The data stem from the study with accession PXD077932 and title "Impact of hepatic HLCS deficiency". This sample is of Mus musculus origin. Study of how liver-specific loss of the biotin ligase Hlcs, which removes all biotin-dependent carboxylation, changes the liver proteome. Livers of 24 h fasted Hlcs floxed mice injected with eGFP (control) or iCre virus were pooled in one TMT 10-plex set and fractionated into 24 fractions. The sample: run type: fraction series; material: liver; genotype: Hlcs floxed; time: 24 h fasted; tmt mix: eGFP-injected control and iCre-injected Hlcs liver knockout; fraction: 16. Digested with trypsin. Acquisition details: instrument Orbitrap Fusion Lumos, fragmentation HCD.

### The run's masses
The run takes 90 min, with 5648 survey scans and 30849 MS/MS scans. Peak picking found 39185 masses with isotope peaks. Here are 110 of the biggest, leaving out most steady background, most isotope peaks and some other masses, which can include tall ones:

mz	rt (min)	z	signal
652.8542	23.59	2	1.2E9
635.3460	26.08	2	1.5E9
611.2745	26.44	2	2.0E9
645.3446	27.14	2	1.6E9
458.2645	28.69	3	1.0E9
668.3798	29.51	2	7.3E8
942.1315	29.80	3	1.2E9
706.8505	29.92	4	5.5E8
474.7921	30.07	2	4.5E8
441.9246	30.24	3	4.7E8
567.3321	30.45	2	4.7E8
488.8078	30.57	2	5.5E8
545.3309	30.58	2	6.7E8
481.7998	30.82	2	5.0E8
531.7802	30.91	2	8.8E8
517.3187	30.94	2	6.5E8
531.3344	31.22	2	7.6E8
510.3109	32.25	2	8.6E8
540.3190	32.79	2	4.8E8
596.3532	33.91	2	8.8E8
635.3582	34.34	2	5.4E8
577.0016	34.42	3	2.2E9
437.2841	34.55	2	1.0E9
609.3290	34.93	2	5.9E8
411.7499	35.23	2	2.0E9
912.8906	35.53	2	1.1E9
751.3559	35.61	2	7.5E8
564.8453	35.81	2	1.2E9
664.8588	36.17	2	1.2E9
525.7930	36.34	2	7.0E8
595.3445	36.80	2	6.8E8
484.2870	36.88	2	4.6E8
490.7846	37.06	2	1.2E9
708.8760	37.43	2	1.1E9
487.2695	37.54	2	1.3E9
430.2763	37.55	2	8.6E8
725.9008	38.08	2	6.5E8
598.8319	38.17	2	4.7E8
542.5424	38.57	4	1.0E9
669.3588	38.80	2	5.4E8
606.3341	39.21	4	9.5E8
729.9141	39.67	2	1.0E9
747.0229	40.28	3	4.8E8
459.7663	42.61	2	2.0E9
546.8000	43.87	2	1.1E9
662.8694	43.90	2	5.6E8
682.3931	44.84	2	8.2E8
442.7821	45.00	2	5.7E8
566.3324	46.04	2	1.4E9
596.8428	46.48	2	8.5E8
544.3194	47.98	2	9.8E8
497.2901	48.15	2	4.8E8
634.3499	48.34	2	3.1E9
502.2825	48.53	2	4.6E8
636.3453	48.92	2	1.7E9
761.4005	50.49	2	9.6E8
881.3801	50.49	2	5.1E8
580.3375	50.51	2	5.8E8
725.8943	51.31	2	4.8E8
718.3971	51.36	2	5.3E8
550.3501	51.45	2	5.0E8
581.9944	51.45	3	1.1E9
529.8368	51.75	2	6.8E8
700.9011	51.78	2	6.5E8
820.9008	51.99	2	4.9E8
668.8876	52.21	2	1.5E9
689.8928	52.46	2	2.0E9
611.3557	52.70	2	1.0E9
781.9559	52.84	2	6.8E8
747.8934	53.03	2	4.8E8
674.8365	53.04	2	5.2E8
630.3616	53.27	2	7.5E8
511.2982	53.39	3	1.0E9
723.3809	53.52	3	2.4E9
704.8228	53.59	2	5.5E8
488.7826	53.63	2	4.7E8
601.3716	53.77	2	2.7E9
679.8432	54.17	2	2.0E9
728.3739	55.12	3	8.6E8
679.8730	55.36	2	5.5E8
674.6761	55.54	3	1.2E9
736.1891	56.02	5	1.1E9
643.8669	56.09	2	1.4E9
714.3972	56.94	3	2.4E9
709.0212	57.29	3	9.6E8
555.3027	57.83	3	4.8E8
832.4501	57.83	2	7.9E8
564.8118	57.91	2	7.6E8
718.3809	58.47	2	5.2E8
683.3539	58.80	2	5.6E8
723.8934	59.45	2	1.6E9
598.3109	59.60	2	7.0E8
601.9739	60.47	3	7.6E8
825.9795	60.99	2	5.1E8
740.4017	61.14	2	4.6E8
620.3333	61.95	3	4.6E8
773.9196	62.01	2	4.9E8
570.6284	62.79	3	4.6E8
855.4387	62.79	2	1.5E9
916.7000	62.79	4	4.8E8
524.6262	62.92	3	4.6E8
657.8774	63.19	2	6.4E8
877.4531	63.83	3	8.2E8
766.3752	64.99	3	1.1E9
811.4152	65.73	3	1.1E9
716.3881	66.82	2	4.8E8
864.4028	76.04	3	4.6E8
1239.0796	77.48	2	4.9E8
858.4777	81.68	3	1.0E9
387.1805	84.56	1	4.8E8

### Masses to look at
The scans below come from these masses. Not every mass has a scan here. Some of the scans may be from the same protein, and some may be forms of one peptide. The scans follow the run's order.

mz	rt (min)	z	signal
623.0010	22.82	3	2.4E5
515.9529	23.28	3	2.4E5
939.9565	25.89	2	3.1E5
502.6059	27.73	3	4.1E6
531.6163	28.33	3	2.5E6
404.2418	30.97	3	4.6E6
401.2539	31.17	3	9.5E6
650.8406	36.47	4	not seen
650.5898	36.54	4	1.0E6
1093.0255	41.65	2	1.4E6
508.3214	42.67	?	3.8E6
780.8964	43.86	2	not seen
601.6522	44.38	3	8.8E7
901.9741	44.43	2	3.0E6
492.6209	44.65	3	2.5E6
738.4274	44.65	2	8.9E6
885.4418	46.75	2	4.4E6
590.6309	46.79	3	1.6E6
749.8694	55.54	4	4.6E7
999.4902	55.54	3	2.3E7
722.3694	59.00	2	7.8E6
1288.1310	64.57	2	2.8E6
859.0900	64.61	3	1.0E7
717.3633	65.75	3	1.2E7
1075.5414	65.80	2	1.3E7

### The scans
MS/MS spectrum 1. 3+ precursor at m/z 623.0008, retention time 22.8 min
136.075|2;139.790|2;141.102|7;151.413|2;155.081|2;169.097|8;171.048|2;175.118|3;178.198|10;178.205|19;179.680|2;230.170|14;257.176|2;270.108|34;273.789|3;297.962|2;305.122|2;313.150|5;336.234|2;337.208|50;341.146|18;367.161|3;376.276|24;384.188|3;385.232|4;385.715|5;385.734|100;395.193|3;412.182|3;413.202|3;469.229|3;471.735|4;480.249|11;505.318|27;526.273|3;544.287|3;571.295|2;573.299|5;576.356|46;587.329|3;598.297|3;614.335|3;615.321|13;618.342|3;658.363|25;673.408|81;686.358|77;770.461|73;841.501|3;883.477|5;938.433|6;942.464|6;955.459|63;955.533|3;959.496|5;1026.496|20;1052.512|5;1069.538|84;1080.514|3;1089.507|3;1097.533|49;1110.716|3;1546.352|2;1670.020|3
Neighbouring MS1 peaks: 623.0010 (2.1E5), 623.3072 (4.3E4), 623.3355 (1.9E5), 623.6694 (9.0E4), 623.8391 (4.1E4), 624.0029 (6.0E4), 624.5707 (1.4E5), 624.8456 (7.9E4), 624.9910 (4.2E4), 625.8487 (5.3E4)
Interpretation: RQSATAAPGDAAPPAEK(tmt) (confidence 0.99)
Ions assigned:
y5^2	385.73
a12	1069.54
y4	673.41
b7	686.36
y5	770.46
b10	955.46
y4^2	337.21
b12	1097.53
y3	576.36
internal-PGD	270.11
y2	505.32
a7	658.36
y1	376.28
b11	1026.50
internal-APGD	341.15
tag ion	230.17
b6	615.32
internal-AP	169.10
internal-AP-28	141.10
b10-17	938.43
internal-PPAE	395.19
b10-18^2	469.23
y6	841.50
b5	544.29
b12-17	1080.51
b5-18	526.27
b6-17	598.30
a6	587.33
internal-PGDAA	412.18
internal-PG	155.08

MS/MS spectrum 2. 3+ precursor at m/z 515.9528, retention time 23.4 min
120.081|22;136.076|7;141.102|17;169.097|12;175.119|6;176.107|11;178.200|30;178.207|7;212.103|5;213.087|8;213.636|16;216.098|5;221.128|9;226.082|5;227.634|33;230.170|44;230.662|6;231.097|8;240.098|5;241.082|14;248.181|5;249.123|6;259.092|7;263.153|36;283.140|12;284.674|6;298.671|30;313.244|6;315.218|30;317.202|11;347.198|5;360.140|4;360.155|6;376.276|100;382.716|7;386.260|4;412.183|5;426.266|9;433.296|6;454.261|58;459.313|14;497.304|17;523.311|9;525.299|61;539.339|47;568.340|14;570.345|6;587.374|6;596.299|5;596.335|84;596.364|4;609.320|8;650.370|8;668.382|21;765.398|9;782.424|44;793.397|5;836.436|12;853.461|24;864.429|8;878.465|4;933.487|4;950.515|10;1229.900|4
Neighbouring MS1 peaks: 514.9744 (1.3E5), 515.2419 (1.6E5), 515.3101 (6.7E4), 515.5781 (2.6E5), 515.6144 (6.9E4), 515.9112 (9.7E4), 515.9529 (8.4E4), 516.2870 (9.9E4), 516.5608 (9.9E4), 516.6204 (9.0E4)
Interpretation: (tmt)-SHAAPANEYK(tmt) (confidence 0.99)
Ions assigned:
y1	376.28
b4	596.34
b3	525.30
b2	454.26
y2	539.34
y4	782.42
tag ion	230.17
b3^2	263.15
b2^2	227.63
b4^2	298.67
y5	853.46
y3	668.38
a3	497.30
internal-AP-28	141.10
a4	568.34
y5-17	836.44
internal-AP	169.10
internal-PAN	283.14
b1	317.20
y6	950.52
y4-17	765.40
a2	426.27
y3-18	650.37
immonium Y	136.08
b6^2	382.72
b5^2	347.20
internal-PANE	412.18
b7	878.47
y6-17	933.49

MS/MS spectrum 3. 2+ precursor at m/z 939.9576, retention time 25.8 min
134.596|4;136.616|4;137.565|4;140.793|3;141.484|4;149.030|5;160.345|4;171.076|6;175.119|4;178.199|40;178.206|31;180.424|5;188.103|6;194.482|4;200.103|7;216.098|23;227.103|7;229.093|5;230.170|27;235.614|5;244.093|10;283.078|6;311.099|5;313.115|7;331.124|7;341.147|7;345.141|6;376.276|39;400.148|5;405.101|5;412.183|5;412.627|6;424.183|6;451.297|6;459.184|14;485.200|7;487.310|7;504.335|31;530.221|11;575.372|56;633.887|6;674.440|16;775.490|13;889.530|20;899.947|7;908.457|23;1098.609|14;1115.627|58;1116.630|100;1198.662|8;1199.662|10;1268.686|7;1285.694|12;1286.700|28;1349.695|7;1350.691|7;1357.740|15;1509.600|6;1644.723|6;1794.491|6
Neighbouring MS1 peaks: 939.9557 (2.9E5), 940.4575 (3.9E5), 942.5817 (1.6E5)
Interpretation: NTDQASM(ox)PENTVAQK(tmt) (confidence 0.99)
Ions assigned:
y8	1115.63
y3	575.37
y1	376.28
y2	504.34
tag ion	230.17
b2	216.10
y6	889.53
y4	674.44
b4	459.18
y8-17	1098.61
y5	775.49
y10-64	1285.69
b5	530.22
y9-64 13C	1199.66
internal-DQ	244.09
y9-64	1198.66
internal-PEN	341.15
b3-18	313.12
y10 13C	1350.69
internal-PE	227.10
y2-17	487.31
b3	331.12
internal-QA	200.10
y10	1349.70
internal-TDQ	345.14
a2	188.10

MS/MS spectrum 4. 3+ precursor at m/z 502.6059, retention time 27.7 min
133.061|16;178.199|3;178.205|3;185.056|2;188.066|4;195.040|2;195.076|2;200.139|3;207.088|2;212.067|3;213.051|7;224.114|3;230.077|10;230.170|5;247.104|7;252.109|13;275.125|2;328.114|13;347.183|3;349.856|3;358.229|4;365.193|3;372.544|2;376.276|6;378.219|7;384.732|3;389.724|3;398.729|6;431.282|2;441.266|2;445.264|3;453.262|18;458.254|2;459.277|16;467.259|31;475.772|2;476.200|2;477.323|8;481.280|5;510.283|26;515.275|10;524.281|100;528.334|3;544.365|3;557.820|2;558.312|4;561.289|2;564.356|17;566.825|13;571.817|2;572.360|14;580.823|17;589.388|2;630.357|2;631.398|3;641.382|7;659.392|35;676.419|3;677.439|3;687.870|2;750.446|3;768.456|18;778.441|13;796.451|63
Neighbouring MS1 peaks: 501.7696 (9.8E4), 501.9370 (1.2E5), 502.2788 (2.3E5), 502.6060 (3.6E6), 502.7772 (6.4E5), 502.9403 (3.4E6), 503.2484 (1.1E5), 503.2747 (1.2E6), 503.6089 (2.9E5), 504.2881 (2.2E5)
Interpretation: (tmt)-GATLSHHNIVNN (confidence 0.99)
Ions assigned:
b8^2	524.28
b6	796.45
b5	659.39
b7^2	467.26
a6	768.46
b9^2	580.82
y1	133.06
b3	459.28
b4	572.36
b6-18	778.44
internal-HN	252.11
y2-17	230.08
b8-18^2	515.28
b5-18	641.38
y2	247.10
b6^2	398.73
tag ion	230.17
b2	358.23
internal-HNI	365.19
internal-HN-28	224.11
a4	544.37
a5	631.40
b6-18^2	389.72
b10^2	630.36
internal-SHHN	476.20
a3	431.28
b9-18^2	571.82
b7-18^2	458.25
b3-18	441.27
internal-HH	275.13

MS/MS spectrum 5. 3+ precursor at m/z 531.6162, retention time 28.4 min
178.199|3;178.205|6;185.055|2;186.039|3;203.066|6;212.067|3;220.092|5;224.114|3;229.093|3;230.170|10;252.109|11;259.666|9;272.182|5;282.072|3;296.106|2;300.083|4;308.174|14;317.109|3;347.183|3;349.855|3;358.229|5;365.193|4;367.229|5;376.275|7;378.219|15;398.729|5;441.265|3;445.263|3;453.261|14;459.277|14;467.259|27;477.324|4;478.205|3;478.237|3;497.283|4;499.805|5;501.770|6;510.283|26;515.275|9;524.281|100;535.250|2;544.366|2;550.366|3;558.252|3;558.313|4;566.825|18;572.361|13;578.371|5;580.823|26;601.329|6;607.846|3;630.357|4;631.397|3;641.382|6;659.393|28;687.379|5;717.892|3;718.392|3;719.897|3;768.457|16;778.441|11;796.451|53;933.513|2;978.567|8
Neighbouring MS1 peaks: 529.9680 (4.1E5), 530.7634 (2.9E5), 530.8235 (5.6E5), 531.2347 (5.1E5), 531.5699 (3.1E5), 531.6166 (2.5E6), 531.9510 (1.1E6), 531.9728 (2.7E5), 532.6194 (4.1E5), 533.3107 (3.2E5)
Against scan 4, the neutral mass is about 87.03 Da heavier. The peaks in common include scan 4's b4, b5, b6, b6^2, b7^2, b8^2, b9^2 and b10^2. Shifted by that mass: that scan's y1 to 220.09 (y2 here).
Interpretation: (tmt)-GATLSHHNIVNNS (confidence 0.99)
Ions assigned:
b8^2	524.28
b6	796.45
b5	659.39
b7^2	467.26
b9^2	580.82
a6	768.46
b3	459.28
b4	572.36
internal-HN	252.11
b6-18	778.44
tag ion	230.17
b8-18^2	515.28
y2-17	203.07
b5-18	641.38
b6^2	398.73
b11^2	687.38
b2	358.23
y2	220.09
internal-HNI	365.19
b10^2	630.36
y3-17	317.11
internal-HN-28	224.11
b3-18	441.27
internal-NN	229.09
a5	631.40
b7	933.51
a4	544.37

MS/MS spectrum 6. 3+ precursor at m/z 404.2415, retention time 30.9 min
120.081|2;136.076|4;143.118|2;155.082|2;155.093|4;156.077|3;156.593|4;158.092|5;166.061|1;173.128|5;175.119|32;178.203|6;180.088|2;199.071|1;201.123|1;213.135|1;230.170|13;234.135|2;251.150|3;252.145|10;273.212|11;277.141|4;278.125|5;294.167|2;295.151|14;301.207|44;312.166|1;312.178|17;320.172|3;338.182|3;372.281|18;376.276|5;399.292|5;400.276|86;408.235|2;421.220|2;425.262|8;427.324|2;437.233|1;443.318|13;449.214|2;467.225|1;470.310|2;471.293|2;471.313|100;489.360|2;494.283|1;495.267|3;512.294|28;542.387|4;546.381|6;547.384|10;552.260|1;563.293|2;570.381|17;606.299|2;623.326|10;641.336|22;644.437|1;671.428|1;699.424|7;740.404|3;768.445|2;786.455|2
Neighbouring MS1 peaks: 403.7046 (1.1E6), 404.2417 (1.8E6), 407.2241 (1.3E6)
Interpretation: (tmt)-AVAVESIHR (confidence 0.99)
Ions assigned:
b3	471.31
b2	400.28
b1	301.21
y1	175.12
y4	512.29
y5	641.34
a2	372.28
y2	312.18
b4	570.38
y2-17	295.15
a3	443.32
tag ion	230.17
a1	273.21
y5-18	623.33
y3	425.26
b5	699.42
internal-SI-28	173.13
y1-17	158.09
y2^2	156.59
a4	542.39
internal-SIH	338.18
y6	740.40
y4-17	495.27
internal-IH	251.15
internal-SIH-18	320.17
y2-18	294.17
y3-17	408.24
b6	786.46
b6-18	768.45
y5-18^2	312.17
internal-SI	201.12
y3^2	213.14
internal-ESIH	467.23
y4-18	494.28
a5	671.43

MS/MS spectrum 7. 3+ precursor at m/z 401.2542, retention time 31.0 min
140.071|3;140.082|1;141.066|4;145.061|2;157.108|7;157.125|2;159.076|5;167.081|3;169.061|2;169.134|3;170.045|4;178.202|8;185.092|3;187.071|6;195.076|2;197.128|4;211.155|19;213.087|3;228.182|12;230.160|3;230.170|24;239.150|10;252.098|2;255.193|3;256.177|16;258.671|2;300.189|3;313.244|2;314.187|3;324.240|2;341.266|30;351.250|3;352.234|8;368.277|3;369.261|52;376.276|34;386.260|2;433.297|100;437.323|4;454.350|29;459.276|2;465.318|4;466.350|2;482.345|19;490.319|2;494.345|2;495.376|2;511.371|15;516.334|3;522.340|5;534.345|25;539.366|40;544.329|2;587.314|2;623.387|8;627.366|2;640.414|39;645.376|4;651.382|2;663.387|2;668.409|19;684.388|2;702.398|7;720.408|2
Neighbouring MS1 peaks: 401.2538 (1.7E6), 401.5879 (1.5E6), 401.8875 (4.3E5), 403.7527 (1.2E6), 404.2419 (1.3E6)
Interpretation: RVLLGETGK(tmt) (confidence 0.99)
Ions assigned:
y2	433.30
b3	369.26
b5	539.37
a6	640.41
y1	376.28
a3	341.27
a4	454.35
y3	534.35
tag ion	230.17
b6	668.41
b4	482.35
b2	256.18
a5	511.37
a2	228.18
b2-17	239.15
b3-17	352.23
y5-18	702.40
internal-GE	187.07
internal-TG	159.08
b5-17	522.34
b4-17	465.32
y4-18	645.38
internal-TG-18	141.07
b3-18	351.25
y3-18	516.33
y5	720.41
y4	663.39
y3-18^2	258.67
internal-GE-18	169.06
b6-17	651.38

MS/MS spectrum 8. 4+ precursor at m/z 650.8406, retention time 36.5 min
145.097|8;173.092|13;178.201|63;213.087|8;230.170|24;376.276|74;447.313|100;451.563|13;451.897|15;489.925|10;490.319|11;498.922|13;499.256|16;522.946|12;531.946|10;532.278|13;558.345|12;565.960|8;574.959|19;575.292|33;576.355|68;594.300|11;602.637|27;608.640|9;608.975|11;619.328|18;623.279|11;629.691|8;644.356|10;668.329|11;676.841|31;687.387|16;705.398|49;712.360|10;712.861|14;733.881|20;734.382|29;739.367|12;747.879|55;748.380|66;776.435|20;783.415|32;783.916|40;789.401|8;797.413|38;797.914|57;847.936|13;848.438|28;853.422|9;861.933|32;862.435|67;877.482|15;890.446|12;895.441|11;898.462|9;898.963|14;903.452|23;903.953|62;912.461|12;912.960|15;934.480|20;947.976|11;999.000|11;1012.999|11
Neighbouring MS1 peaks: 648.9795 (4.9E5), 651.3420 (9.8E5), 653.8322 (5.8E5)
Interpretation: (tmt)-REEQPPRDDAAVETAEEAK(tmt) picked at isotope +1 (confidence 0.99)
Ions assigned:
y2	447.31
y1	376.28
y3	576.36
b13^2 13C	862.44
b11^2 13C	748.38
b14-17^2	903.95
b12^2 13C	797.91
b11^2	747.88
y4	705.40
b12^2	797.41
b13^3 13C	575.29
b13^2	861.93
b9^2	676.84
tag ion	230.17
b14-18^2	903.45
y5	776.44
b13^3	574.96
b8^2	619.33
b11^3 13C	499.26
y4-18	687.39
y6	877.48
b14^2 13C	912.96
b9^3 13C	451.90
b10^2 13C	712.86
internal-TA	173.09
b11^3	498.92
b9^3	451.56
b12^3 13C	532.28
y12^2	739.37
b14^2	912.46
y3-18	558.35
b14^3 13C	608.98
b9-17^2	668.33
b15^2	947.98
b12^3	531.95
b10^2	712.36
b3	644.36
b13-17^2	853.42
b14^3	608.64
internal-TA-28	145.10

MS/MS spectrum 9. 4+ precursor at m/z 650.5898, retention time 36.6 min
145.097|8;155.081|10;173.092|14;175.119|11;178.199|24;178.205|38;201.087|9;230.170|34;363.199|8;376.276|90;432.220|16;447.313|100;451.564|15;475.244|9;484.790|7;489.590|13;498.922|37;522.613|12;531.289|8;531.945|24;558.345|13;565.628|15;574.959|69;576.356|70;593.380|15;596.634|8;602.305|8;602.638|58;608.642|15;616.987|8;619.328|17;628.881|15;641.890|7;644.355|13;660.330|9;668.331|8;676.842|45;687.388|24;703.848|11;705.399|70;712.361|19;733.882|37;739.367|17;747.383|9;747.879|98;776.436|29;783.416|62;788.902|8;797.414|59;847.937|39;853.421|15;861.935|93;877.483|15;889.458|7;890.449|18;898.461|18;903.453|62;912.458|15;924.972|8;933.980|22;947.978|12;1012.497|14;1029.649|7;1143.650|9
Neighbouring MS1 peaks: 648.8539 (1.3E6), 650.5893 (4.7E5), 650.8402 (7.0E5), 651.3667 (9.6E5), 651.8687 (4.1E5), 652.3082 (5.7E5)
Interpretation: (tmt)-REEQPPRDDAAVETAEEAK(tmt) (confidence 0.99)
Ions assigned:
y2	447.31
b11^2	747.88
b13^2	861.94
y1	376.28
y4	705.40
y3	576.36
b13^3	574.96
b14-18^2	903.45
b12^2	797.41
b9^2	676.84
b11^3	498.92
tag ion	230.17
y5	776.44
b12^3	531.95
y4-18	687.39
b10^2	712.36
b8^2	619.33
y12^2	739.37
b14^3	608.64
b14^2	912.46
b9^3	451.56
b13-17^2	853.42
y6	877.48
b16^2	1012.50
internal-TA	173.09
b3	644.36
y3-18	558.35
b15^2	947.98
b10-17^2	703.85
internal-TA-18	155.08
b10^3	475.24
internal-AE	201.09
internal-TA-28	145.10
b12-17^2	788.90
b9-17^2	668.33

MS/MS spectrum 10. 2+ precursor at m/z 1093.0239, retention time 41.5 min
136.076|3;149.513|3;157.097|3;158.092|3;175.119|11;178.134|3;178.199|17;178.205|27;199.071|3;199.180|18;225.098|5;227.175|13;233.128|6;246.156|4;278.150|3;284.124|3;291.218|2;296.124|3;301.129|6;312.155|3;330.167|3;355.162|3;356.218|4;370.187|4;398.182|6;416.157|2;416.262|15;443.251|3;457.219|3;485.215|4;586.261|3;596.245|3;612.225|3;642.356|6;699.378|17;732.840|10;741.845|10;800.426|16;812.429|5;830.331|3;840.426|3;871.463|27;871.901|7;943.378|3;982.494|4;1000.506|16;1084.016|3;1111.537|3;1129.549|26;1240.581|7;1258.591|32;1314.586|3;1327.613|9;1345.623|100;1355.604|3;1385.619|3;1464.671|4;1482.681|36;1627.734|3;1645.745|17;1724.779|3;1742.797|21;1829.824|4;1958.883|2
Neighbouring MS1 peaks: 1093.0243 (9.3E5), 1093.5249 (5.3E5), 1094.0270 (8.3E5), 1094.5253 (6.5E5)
Interpretation: LLESPYHSEEEATGPEAVAR (confidence 0.99)
Ions assigned:
y13	1345.62
y14	1482.68
y12	1258.59
y9	871.46
y11	1129.55
y16	1742.80
a2	199.18
y15	1645.75
y7	699.38
y10	1000.51
y8	800.43
y4	416.26
b2	227.18
y1	175.12
y14-18^2	732.84
y14^2	741.85
y13-18	1327.61
y12-18	1240.58
y16^2	871.90
y6	642.36
internal-PYH	398.18
internal-YH	301.13
a7	812.43
internal-HS	225.10
y14-18	1464.67
internal-SPYH	485.22
y17	1829.82
y2	246.16
y10-18	982.49
b3	356.22
y16-18	1724.78
internal-GPEA	355.16
precursor-18^2	1084.02
internal-GPE	284.12
b11	1314.59
internal-LES-18	312.16
immonium Y	136.08
b4	443.25
y11-18	1111.54
y1-17	158.09
b7	840.43
y15-18	1627.73
internal-LES	330.17
b12	1385.62
y18	1958.88

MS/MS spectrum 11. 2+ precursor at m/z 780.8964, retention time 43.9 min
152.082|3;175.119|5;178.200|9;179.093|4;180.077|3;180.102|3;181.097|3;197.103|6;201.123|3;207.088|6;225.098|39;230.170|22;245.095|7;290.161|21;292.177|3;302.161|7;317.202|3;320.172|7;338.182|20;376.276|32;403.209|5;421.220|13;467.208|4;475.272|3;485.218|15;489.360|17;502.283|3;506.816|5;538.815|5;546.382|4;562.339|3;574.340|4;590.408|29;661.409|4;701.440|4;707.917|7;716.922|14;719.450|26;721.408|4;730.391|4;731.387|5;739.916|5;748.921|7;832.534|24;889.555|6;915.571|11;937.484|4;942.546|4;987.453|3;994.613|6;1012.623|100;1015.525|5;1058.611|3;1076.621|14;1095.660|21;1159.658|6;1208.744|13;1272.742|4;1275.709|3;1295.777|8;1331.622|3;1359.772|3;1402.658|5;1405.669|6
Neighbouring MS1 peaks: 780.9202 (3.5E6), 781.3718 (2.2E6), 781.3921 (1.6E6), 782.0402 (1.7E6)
Interpretation: (tmt)-SGTVFSENTAYR (confidence 0.90)
Ions assigned:
tag ion	230.17
y2	338.18
y2-18	320.17
y1	175.12
b4	574.34
b5	721.41
b7	937.48
b1	317.20
y8	987.45
b3	475.27
Likely co-fragmented peptide: (tmt)-SANVEAVDVAK(tmt) [z=2] - y1 376.28, b3 502.28, y3 546.38, y4 661.41, b5 730.39, b8 1015.53

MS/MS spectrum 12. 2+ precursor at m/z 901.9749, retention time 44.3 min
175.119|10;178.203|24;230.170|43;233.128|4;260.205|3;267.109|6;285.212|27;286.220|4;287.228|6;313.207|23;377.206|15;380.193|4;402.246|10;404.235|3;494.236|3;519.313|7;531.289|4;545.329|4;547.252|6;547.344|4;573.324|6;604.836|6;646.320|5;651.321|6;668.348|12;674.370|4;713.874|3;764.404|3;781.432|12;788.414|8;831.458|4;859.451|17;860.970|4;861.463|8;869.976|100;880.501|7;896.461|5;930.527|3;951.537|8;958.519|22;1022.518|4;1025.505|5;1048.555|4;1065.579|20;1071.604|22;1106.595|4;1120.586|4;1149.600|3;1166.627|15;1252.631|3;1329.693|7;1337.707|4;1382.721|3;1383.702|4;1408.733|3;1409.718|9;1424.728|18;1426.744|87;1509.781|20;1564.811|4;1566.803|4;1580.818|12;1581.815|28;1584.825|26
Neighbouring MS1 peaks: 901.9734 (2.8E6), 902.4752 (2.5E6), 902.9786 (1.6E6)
Interpretation: (tmt)-M(ox)PYTNAVIHEVQR (confidence 0.99)
Ions assigned:
precursor-64^2	869.98
y12	1426.74
tag ion	230.17
b7-64	958.52
b8-64	1071.60
y9	1065.58
b6-64	859.45
b1	377.21
y10	1166.63
y5	668.35
y6	781.43
y1	175.12
y3	402.25
y12-17	1409.72
b5-64	788.41
y8	951.54
y7	880.50
y11	1329.69
y5-17	651.32
b3-64	573.32
internal-PYTNA	547.25
internal-PYTNAV	646.32
b7	1022.52
b10-18	1383.70
internal-IHE	380.19
y9-17	1048.56
b10-64	1337.71
y4	531.29
b4-64	674.37
internal-HEVQ	494.24
y6-17	764.40
y12-18	1408.73
y10-17	1149.60
y12^2	713.87

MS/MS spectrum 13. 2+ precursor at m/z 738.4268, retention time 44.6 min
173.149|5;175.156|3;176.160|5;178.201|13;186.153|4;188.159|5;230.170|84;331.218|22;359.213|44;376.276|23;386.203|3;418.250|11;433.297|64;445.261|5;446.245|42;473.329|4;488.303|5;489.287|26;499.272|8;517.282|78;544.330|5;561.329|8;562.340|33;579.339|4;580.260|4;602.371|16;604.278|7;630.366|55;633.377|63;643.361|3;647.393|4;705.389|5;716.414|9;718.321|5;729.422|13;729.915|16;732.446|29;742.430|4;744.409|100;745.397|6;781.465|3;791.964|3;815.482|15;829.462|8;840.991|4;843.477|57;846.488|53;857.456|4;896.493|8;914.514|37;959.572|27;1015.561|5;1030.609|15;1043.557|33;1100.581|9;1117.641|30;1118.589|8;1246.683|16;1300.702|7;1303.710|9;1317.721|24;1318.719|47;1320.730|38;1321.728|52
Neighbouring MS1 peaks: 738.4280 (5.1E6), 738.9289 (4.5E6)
Interpretation: (tmt)-ESAINVAEGK(tmt) (confidence 0.99)
Ions assigned:
b5	744.41
tag ion	230.17
b3	517.28
y2	433.30
y4	633.38
b6	843.48
b4	630.37
y6	846.49
b1	359.21
b2	446.25
b7	914.51
y3	562.34
b8	1043.56
y9	1117.64
y5	732.45
y7	959.57
a3	489.29
y1	376.28
a1	331.22
precursor-17^2	729.92
a4	602.37
a6	815.48
y8	1030.61
precursor-18^2	729.42
a2	418.25
a5	716.41
b9	1100.58
y6-17	829.46
b3-18	499.27
a8	1015.56
y3-18	544.33
internal-SAIN	386.20

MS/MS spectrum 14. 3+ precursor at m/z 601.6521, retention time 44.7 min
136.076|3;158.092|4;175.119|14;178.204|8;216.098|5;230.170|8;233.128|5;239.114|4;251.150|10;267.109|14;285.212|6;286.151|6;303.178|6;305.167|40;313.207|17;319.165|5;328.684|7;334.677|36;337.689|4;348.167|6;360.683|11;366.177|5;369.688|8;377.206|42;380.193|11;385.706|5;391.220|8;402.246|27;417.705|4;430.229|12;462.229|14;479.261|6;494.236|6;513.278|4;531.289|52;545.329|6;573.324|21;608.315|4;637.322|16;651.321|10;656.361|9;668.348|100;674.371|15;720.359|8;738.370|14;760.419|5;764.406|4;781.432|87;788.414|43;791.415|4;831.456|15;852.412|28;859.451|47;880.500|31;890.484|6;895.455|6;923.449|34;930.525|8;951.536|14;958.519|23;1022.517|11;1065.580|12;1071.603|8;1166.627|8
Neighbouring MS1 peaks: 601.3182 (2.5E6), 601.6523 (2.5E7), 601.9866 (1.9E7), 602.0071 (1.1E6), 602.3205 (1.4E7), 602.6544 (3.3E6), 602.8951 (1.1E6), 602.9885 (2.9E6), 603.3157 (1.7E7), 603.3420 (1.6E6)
Same neutral mass as scan 12, in a different charge state and at about the same time. Shared peaks include that scan's y3, y4, y5, y6, y7, y8, y9 and y10.
Interpretation: (tmt)-M(ox)PYTNAVIHEVQR (confidence 0.99)
Ions assigned:
y5	668.35
y6	781.43
y4	531.29
b6-64	859.45
b5-64	788.41
b1	377.21
y5^2	334.68
b6	923.45
y7	880.50
b5	852.41
y3	402.25
b7-64	958.52
b3-64	573.32
b3	637.32
b4-64	674.37
y1	175.12
y8	951.54
internal-HE	267.11
b4	738.37
y9	1065.58
b7	1022.52
internal-IHE	380.19
internal-IH	251.15
y5-17	651.32
tag ion	230.17
b4-18	720.36
b8-64	1071.60
y6^2	391.22
y10	1166.63
internal-HEV-18	348.17
a6	895.46
internal-VIHE	479.26
internal-HEVQ	494.24
y2-17	286.15
y2	303.18
internal-HEV	366.18
internal-TN	216.10
y6-17	764.41
y1-17	158.09
internal-HE-28	239.11
y4-18	513.28
immonium Y	136.08

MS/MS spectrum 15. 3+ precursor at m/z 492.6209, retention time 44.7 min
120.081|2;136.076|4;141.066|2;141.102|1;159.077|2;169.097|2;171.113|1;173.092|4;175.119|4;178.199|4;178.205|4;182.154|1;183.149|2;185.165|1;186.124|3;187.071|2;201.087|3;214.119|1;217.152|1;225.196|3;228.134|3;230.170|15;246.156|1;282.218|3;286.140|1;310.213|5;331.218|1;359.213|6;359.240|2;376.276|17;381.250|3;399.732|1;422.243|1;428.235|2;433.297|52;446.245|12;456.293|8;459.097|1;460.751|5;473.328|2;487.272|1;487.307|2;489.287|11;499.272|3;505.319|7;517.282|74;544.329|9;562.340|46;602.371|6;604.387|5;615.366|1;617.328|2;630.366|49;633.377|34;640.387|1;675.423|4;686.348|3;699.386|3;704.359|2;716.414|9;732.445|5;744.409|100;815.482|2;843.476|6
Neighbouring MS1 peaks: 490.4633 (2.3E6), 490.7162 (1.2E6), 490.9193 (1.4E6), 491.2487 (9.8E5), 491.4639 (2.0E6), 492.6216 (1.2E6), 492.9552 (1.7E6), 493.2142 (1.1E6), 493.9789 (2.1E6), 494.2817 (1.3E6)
The same neutral mass as scan 13, at another charge and at about the same time. Recurring here: that scan's b4, b5, b6, y1, y2, y3, y4 and y5.
Interpretation: (tmt)-ESAINVAEGK(tmt) (confidence 0.99)
Ions assigned:
b5	744.41
b3	517.28
y2	433.30
b4	630.37
y3	562.34
y4	633.38
y1	376.28
tag ion	230.17
b2	446.25
a3	489.29
a5	716.41
y3-18	544.33
a4	602.37
b1	359.21
b6	843.48
y5	732.45
internal-AE-28	173.09
internal-NV-28	186.12
internal-AE	201.09
b3-18	499.27
internal-IN	228.13
internal-SA-18	141.07
a6	815.48
internal-EG	187.07
internal-SA	159.08
b2-18	428.24
internal-NV	214.12
internal-VA	171.11
a1	331.22
y4-18	615.37
y2^2	217.15

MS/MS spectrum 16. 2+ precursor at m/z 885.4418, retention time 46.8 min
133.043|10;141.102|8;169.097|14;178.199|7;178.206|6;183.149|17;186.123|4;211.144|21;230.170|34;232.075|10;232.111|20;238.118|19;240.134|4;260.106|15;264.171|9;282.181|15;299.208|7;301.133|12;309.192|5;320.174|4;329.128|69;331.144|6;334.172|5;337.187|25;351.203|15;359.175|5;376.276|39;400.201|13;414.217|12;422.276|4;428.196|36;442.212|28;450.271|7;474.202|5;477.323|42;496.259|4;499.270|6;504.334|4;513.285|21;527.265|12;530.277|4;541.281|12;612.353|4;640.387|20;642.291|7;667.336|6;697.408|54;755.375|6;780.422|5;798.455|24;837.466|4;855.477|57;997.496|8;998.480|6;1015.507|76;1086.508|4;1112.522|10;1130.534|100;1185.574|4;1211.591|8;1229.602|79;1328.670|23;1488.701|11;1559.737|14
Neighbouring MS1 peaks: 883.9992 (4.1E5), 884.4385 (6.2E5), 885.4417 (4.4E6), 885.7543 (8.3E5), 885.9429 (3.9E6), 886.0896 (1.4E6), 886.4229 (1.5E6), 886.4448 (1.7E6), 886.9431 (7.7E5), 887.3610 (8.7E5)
Interpretation: LPAC(cam)VVDC(cam)GTGYTK(tmt) (confidence 0.99)
Ions assigned:
y8	1130.53
y9	1229.60
y7	1015.51
internal-PAC(cam)	329.13
y6	855.48
y4	697.41
y2	477.32
y1	376.28
internal-PAC(cam)V	428.20
tag ion	230.17
b4	442.21
y5	798.46
y10	1328.67
a5	513.29
b2	211.14
y3	640.39
internal-C(cam)V-28	232.11
a2	183.15
internal-C(cam)V	260.11
b3	282.18
y12	1559.74
internal-PA	169.10
internal-PAC(cam)VV	527.27
b5	541.28
a4	414.22
y11	1488.70
y8-18	1112.52
immonium C(cam)	133.04
internal-AC(cam)	232.08
b3-18	264.17
internal-PA-28	141.10
y9-18	1211.59
y7-18	997.50
internal-PAC(cam)VVD	642.29
internal-AC(cam)V	331.14
b7	755.38
y7-17	998.48
internal-C(cam)VV	359.18
internal-C(cam)VVD	474.20
y6-18	837.47

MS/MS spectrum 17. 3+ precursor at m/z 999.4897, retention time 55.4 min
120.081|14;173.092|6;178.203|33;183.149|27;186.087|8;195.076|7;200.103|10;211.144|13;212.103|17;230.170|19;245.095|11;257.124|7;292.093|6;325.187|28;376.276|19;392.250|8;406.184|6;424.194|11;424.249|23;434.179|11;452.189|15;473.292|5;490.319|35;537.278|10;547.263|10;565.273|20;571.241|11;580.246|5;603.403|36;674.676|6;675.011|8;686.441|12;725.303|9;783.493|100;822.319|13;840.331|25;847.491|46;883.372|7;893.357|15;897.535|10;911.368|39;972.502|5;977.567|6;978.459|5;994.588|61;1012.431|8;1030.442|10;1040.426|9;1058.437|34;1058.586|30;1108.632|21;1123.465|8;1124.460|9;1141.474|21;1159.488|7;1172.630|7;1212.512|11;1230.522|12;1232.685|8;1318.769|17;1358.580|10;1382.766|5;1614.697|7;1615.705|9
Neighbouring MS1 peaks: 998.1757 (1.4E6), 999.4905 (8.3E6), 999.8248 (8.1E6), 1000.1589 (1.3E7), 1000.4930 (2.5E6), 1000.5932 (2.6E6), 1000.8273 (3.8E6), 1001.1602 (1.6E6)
Interpretation: EANHLC(cam)DAFTAQAGQPINPNPM(ox)LNK(tmt) (confidence 0.95) / EANHLC(cam)DAFTAQAGQPINPNP(ox)MLNK(tmt) (confidence 0.05)
Ions assigned (top candidate):
y5-64	783.49
y7-64	994.59
y5	847.49
b8	911.37
y3	603.40
y2	490.32
b9	1058.44
y7	1058.59
internal-PIN	325.19
internal-PI-28	183.15
b7	840.33
y5^2	424.25
b10-18	1141.47
y8-64	1108.63
b5	565.27
y1	376.28
tag ion	230.17
y10-64	1318.77
internal-NP	212.10
b8-18	893.36
b4	452.19
immonium F	120.08
internal-PI	211.14
b7-18	822.32
b11	1230.52
y4-64	686.44
b10-18^2	571.24
b4-18	434.18
a4	424.19
b11-18	1212.51
internal-PM(ox)	245.10
a5	537.28
b12	1358.58
b5-18	547.26
a9	1030.44
y6-64	897.54
internal-AQ	200.10
b6	725.30
b15 13C	1615.71
b9-18	1040.43
internal-AN	186.09
y5-64^2	392.25
b10	1159.49
b15	1614.70
internal-QAG	257.12
a8	883.37
y8	1172.63
a2	173.09
y2-17	473.29
b10^2	580.25
y10	1382.77

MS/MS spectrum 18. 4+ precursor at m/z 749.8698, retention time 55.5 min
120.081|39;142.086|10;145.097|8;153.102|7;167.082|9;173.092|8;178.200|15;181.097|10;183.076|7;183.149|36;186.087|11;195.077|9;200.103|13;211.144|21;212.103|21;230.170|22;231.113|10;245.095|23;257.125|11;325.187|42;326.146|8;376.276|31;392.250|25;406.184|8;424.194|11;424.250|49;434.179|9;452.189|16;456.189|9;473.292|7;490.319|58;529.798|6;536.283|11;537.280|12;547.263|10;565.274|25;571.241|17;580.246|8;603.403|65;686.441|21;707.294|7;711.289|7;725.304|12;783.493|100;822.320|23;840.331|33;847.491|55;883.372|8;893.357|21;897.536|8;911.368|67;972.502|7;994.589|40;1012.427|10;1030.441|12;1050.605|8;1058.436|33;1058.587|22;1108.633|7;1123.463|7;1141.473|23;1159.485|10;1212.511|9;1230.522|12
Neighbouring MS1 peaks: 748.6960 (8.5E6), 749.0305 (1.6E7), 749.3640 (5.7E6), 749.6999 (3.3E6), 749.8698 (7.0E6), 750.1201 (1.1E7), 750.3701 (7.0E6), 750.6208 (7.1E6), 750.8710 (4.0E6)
The same neutral mass as scan 17, in a different charge state and at about the same time. Shared peaks include scan 17's b10^2, b11, y1, y2, y3, y5, y5^2 and y7.
Interpretation: EANHLC(cam)DAFTAQAGQPINPNPM(ox)LNK(tmt) (confidence 0.95) / EANHLC(cam)DAFTAQAGQPINPNP(ox)MLNK(tmt) (confidence 0.05)
Ions assigned (top candidate):
y5-64	783.49
b8	911.37
y3	603.40
y2	490.32
y5	847.49
y5^2	424.25
internal-PIN	325.19
y7-64	994.59
immonium F	120.08
internal-PI-28	183.15
b7	840.33
b9	1058.44
y1	376.28
b5	565.27
y5-64^2	392.25
b7-18	822.32
b10-18	1141.47
internal-PM(ox)	245.10
y7	1058.59
tag ion	230.17
internal-PI	211.14
y4-64	686.44
b8-18	893.36
internal-NP	212.10
b10-18^2	571.24
b4	452.19
internal-AQ	200.10
a5	537.28
a9	1030.44
b11	1230.52
b6	725.30
a4	424.19
internal-QAG	257.13
internal-AN	186.09
internal-PINPN	536.28
b5-18	547.26
b10	1159.49
b11-18	1212.51
b4-18	434.18
b8^2	456.19
a2	173.09
y6-64	897.54
a8	883.37
internal-NPN	326.15
b10^2	580.25
b6-18	707.29
b2-18	183.08
y8-64	1108.63
y2-17	473.29
y7^2	529.80

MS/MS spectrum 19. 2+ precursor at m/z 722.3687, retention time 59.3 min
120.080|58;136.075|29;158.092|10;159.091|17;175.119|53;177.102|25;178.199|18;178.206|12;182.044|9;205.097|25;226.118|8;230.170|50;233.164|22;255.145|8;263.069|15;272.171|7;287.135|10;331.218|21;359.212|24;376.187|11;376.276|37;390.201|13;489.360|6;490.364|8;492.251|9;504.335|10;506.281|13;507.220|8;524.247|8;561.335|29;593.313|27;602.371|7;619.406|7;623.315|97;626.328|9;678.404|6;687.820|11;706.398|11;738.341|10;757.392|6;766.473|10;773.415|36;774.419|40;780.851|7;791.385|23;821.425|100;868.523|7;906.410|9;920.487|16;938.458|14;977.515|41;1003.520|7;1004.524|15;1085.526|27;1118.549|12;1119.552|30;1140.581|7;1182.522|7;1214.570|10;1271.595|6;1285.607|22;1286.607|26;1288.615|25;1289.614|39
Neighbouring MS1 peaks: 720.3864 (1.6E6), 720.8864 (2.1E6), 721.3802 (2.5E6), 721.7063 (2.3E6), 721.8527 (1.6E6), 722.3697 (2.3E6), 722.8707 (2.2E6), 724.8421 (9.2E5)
Interpretation: (tmt)-EFSIDVGYER (confidence 0.99)
Ions assigned:
b5	821.43
y5	623.32
immonium F	120.08
y1	175.12
tag ion	230.17
b7	977.52
immonium Y	136.08
y9	1085.53
b3	593.31
b1	359.21
a1	331.22
b6	920.49
y8	938.46
b2	506.28
b4	706.40
y6	738.34
y2-17	287.14
y1-17	158.09
y4-17	507.22
y4	524.25
b8	1140.58
a4	678.40

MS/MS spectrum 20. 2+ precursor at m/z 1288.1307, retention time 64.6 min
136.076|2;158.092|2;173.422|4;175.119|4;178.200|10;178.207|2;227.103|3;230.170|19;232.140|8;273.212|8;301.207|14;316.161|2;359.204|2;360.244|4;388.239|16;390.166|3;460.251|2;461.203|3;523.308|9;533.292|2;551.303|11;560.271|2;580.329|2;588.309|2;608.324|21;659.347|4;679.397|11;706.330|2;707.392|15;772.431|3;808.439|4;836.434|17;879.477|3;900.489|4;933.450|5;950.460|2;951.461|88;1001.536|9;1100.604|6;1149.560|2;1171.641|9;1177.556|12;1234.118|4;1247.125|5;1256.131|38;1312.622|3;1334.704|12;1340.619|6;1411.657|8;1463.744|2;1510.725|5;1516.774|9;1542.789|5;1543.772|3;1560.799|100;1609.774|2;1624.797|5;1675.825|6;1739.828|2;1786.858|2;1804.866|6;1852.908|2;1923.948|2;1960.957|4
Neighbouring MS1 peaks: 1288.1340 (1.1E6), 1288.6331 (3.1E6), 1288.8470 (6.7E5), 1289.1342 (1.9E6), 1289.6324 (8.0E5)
Interpretation: (tmt)-ASYGVEDPEYAVTQLAQTTM(ox)R (confidence 0.99)
Ions assigned:
y14-64	1560.80
b7	951.46
precursor-64^2	1256.13
b4	608.32
tag ion	230.17
b6	836.43
b2	388.24
b5	707.39
b1	301.21
y12-64	1334.70
b9	1177.56
b3	551.30
a5	679.40
y9-64	1001.54
a3	523.31
y11-64	1171.64
b11	1411.66
a1	273.21
y10-64	1100.60
y15-64	1675.83
y16-64	1804.87
b10	1340.62
b12	1510.73
b7-18	933.45
y14	1624.80
a2	360.24
y18-64	1960.96
y8-64	900.49
y1	175.12
a6	808.44
y6-64	659.35
y7-64	772.43
internal-PEYA	461.20
internal-PEY	390.17
internal-PE	227.10
a10	1312.62
immonium Y	136.08
y5-64	588.31
b3-18	533.29
y13-64	1463.74
internal-PEYAV	560.27
a9	1149.56
b15	1852.91
b14	1739.83
y4-64	460.25
a4	580.33
b16	1923.95
y3-64	359.20
y1-17	158.09

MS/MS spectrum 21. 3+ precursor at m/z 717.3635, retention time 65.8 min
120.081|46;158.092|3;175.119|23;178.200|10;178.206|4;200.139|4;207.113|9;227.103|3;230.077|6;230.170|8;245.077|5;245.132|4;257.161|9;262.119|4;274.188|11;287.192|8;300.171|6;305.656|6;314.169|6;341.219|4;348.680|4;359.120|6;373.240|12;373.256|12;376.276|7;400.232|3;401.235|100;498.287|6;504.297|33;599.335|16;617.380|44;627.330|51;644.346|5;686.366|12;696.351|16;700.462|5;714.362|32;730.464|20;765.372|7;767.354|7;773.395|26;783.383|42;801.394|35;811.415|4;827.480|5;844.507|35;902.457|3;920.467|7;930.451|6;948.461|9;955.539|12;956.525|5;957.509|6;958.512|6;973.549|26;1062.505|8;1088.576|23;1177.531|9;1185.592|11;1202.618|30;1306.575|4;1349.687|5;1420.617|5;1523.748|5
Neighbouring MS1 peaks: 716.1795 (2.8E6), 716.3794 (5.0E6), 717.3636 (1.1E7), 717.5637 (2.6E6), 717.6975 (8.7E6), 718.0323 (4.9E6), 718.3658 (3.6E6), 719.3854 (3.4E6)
Interpretation: (tmt)-GNPESSFNDENLLMVVR (confidence 0.99)
Ions assigned:
b2	401.24
b4	627.33
immonium F	120.08
y5	617.38
b6-18	783.38
b6	801.39
y7	844.51
y4	504.30
b5	714.36
y10	1202.62
y8	973.55
a6	773.40
y1	175.12
y9	1088.58
y6	730.46
b5-18	696.35
a4	599.34
a5	686.37
y8-18	955.54
y3	373.26
a2	373.24
y10-17	1185.59
y2	274.19
b9	1177.53
b7	948.46
y2-17	257.16
b1	287.19
tag ion	230.17
b8	1062.51
a7	920.47
internal-NDE	359.12
b7-18	930.45
internal-ND	230.08
b3	498.29
b11	1420.62
y7-17	827.48
y11	1349.69
y13	1523.75
internal-DE	245.08
y8-17	956.53
b10	1306.58
internal-FN	262.12
internal-LM	245.13
internal-NLL	341.22
y1-17	158.09
internal-PE	227.10

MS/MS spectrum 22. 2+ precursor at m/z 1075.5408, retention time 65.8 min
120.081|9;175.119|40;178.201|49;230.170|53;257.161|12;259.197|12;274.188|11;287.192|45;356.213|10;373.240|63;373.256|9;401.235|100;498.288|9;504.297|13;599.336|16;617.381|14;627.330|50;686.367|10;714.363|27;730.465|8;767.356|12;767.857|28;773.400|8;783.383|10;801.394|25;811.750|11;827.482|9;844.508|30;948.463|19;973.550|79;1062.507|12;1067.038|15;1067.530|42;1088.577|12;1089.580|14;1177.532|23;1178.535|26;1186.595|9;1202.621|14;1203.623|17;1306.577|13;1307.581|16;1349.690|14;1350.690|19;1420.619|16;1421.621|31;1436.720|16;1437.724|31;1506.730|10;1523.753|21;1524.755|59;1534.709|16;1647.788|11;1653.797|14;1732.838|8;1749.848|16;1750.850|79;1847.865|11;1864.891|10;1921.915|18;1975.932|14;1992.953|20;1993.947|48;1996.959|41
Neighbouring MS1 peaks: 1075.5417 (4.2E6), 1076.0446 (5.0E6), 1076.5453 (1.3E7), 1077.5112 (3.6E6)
Same neutral mass as scan 21, in a different charge state and at about the same time. The peaks in common include that scan's y5, y6, y7, y8, y9, y10, y11 and y13.
Interpretation: (tmt)-GNPESSFNDENLLMVVR (confidence 0.99)
Ions assigned:
b2	401.24
y8	973.55
a2	373.24
tag ion	230.17
b4	627.33
b1	287.19
y1	175.12
y7	844.51
b5	714.36
b9 13C	1178.54
b6	801.39
b9	1177.53
y13	1523.75
y11 13C	1350.69
b7	948.46
y10 13C	1203.62
a4	599.34
y12	1436.72
b11	1420.62
b10 13C	1307.58
y15	1749.85
precursor-17^2	1067.04
y5	617.38
y9 13C	1089.58
y10	1202.62
y11	1349.69
b10	1306.58
y4	504.30
a1	259.20
y2-17	257.16
b8	1062.51
y9	1088.58
y2	274.19
y13-17	1506.73
b6-18	783.38
a5	686.37
y3	373.26
immonium F	120.08
b3	498.29
y7-17	827.48
y6	730.47
a6	773.40

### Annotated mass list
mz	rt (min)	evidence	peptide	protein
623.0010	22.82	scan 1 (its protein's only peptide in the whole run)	RQSATAAPGDAAPPAEK(tmt)	Ppp1r10 (rests on one peptide)
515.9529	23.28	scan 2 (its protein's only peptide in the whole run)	(tmt)-SHAAPANEYK(tmt)	Slc4a1ap (rests on one peptide)
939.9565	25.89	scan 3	NTDQASM(ox)PENTVAQK(tmt)	Myh10
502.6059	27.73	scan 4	(tmt)-GATLSHHNIVNN	Acsf2
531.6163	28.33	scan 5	(tmt)-GATLSHHNIVNNS	Acsf2
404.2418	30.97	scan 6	(tmt)-AVAVESIHR	Mon2
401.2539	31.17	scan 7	RVLLGETGK(tmt)	Rps11
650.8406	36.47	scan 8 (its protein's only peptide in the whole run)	(tmt)-REEQPPRDDAAVETAEEAK(tmt) picked at isotope +1	Bloc1s2 (rests on one peptide)
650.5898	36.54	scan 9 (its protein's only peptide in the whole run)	(tmt)-REEQPPRDDAAVETAEEAK(tmt)	Bloc1s2 (rests on one peptide)
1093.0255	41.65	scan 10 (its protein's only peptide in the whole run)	LLESPYHSEEEATGPEAVAR	Selenoo (rests on one peptide)
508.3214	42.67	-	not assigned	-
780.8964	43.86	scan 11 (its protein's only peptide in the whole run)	(tmt)-SGTVFSENTAYR	Etnppl (rests on one peptide)
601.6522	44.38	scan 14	(tmt)-M(ox)PYTNAVIHEVQR	Cyp2d9 (or a close relative)
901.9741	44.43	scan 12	(tmt)-M(ox)PYTNAVIHEVQR	Cyp2d9 (or a close relative)
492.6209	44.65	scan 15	(tmt)-ESAINVAEGK(tmt)	Stoml2
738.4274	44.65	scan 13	(tmt)-ESAINVAEGK(tmt)	Stoml2
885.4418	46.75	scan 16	LPAC(cam)VVDC(cam)GTGYTK(tmt)	Actr3
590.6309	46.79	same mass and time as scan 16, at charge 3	LPAC(cam)VVDC(cam)GTGYTK(tmt)	Actr3
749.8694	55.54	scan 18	EANHLC(cam)DAFTAQAGQPINPNPM(ox)LNK(tmt) (site uncertain)	Cyp2d9
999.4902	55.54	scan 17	EANHLC(cam)DAFTAQAGQPINPNPM(ox)LNK(tmt) (site uncertain)	Cyp2d9
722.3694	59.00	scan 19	(tmt)-EFSIDVGYER	Actr3
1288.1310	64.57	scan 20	(tmt)-ASYGVEDPEYAVTQLAQTTM(ox)R	Stoml2
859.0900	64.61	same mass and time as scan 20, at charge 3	(tmt)-ASYGVEDPEYAVTQLAQTTM(ox)R	Stoml2
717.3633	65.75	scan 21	(tmt)-GNPESSFNDENLLMVVR	Cyp2d9
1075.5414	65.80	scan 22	(tmt)-GNPESSFNDENLLMVVR	Cyp2d9

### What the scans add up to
- Scans 4 and 5: 2 peptides of Medium-chain acyl-CoA ligase ACSF2, mitochondrial (Acsf2, Q8VCW8). These scans cover residues 272-284 of its 615 residues.
- Scans 12, 14, 17, 18, 21 and 22: 3 peptides of Cytochrome P450 2D9 (Cyp2d9, P11714). These scans cover residues 159-183, 287-303 and 356-368 of its 504 residues. 1 of the peptides could also come from a close relative.
- Scans 13, 15 and 20: 2 peptides of Stomatin-like protein 2, mitochondrial (Stoml2, Q99JB2). These scans cover residues 115-135 and 212-221 of its 353 residues.
- Scans 16 and 19: 2 peptides of Actin-related protein 3 (Actr3, Q99JY9). These scans cover residues 5-18 and 266-275 of its 418 residues.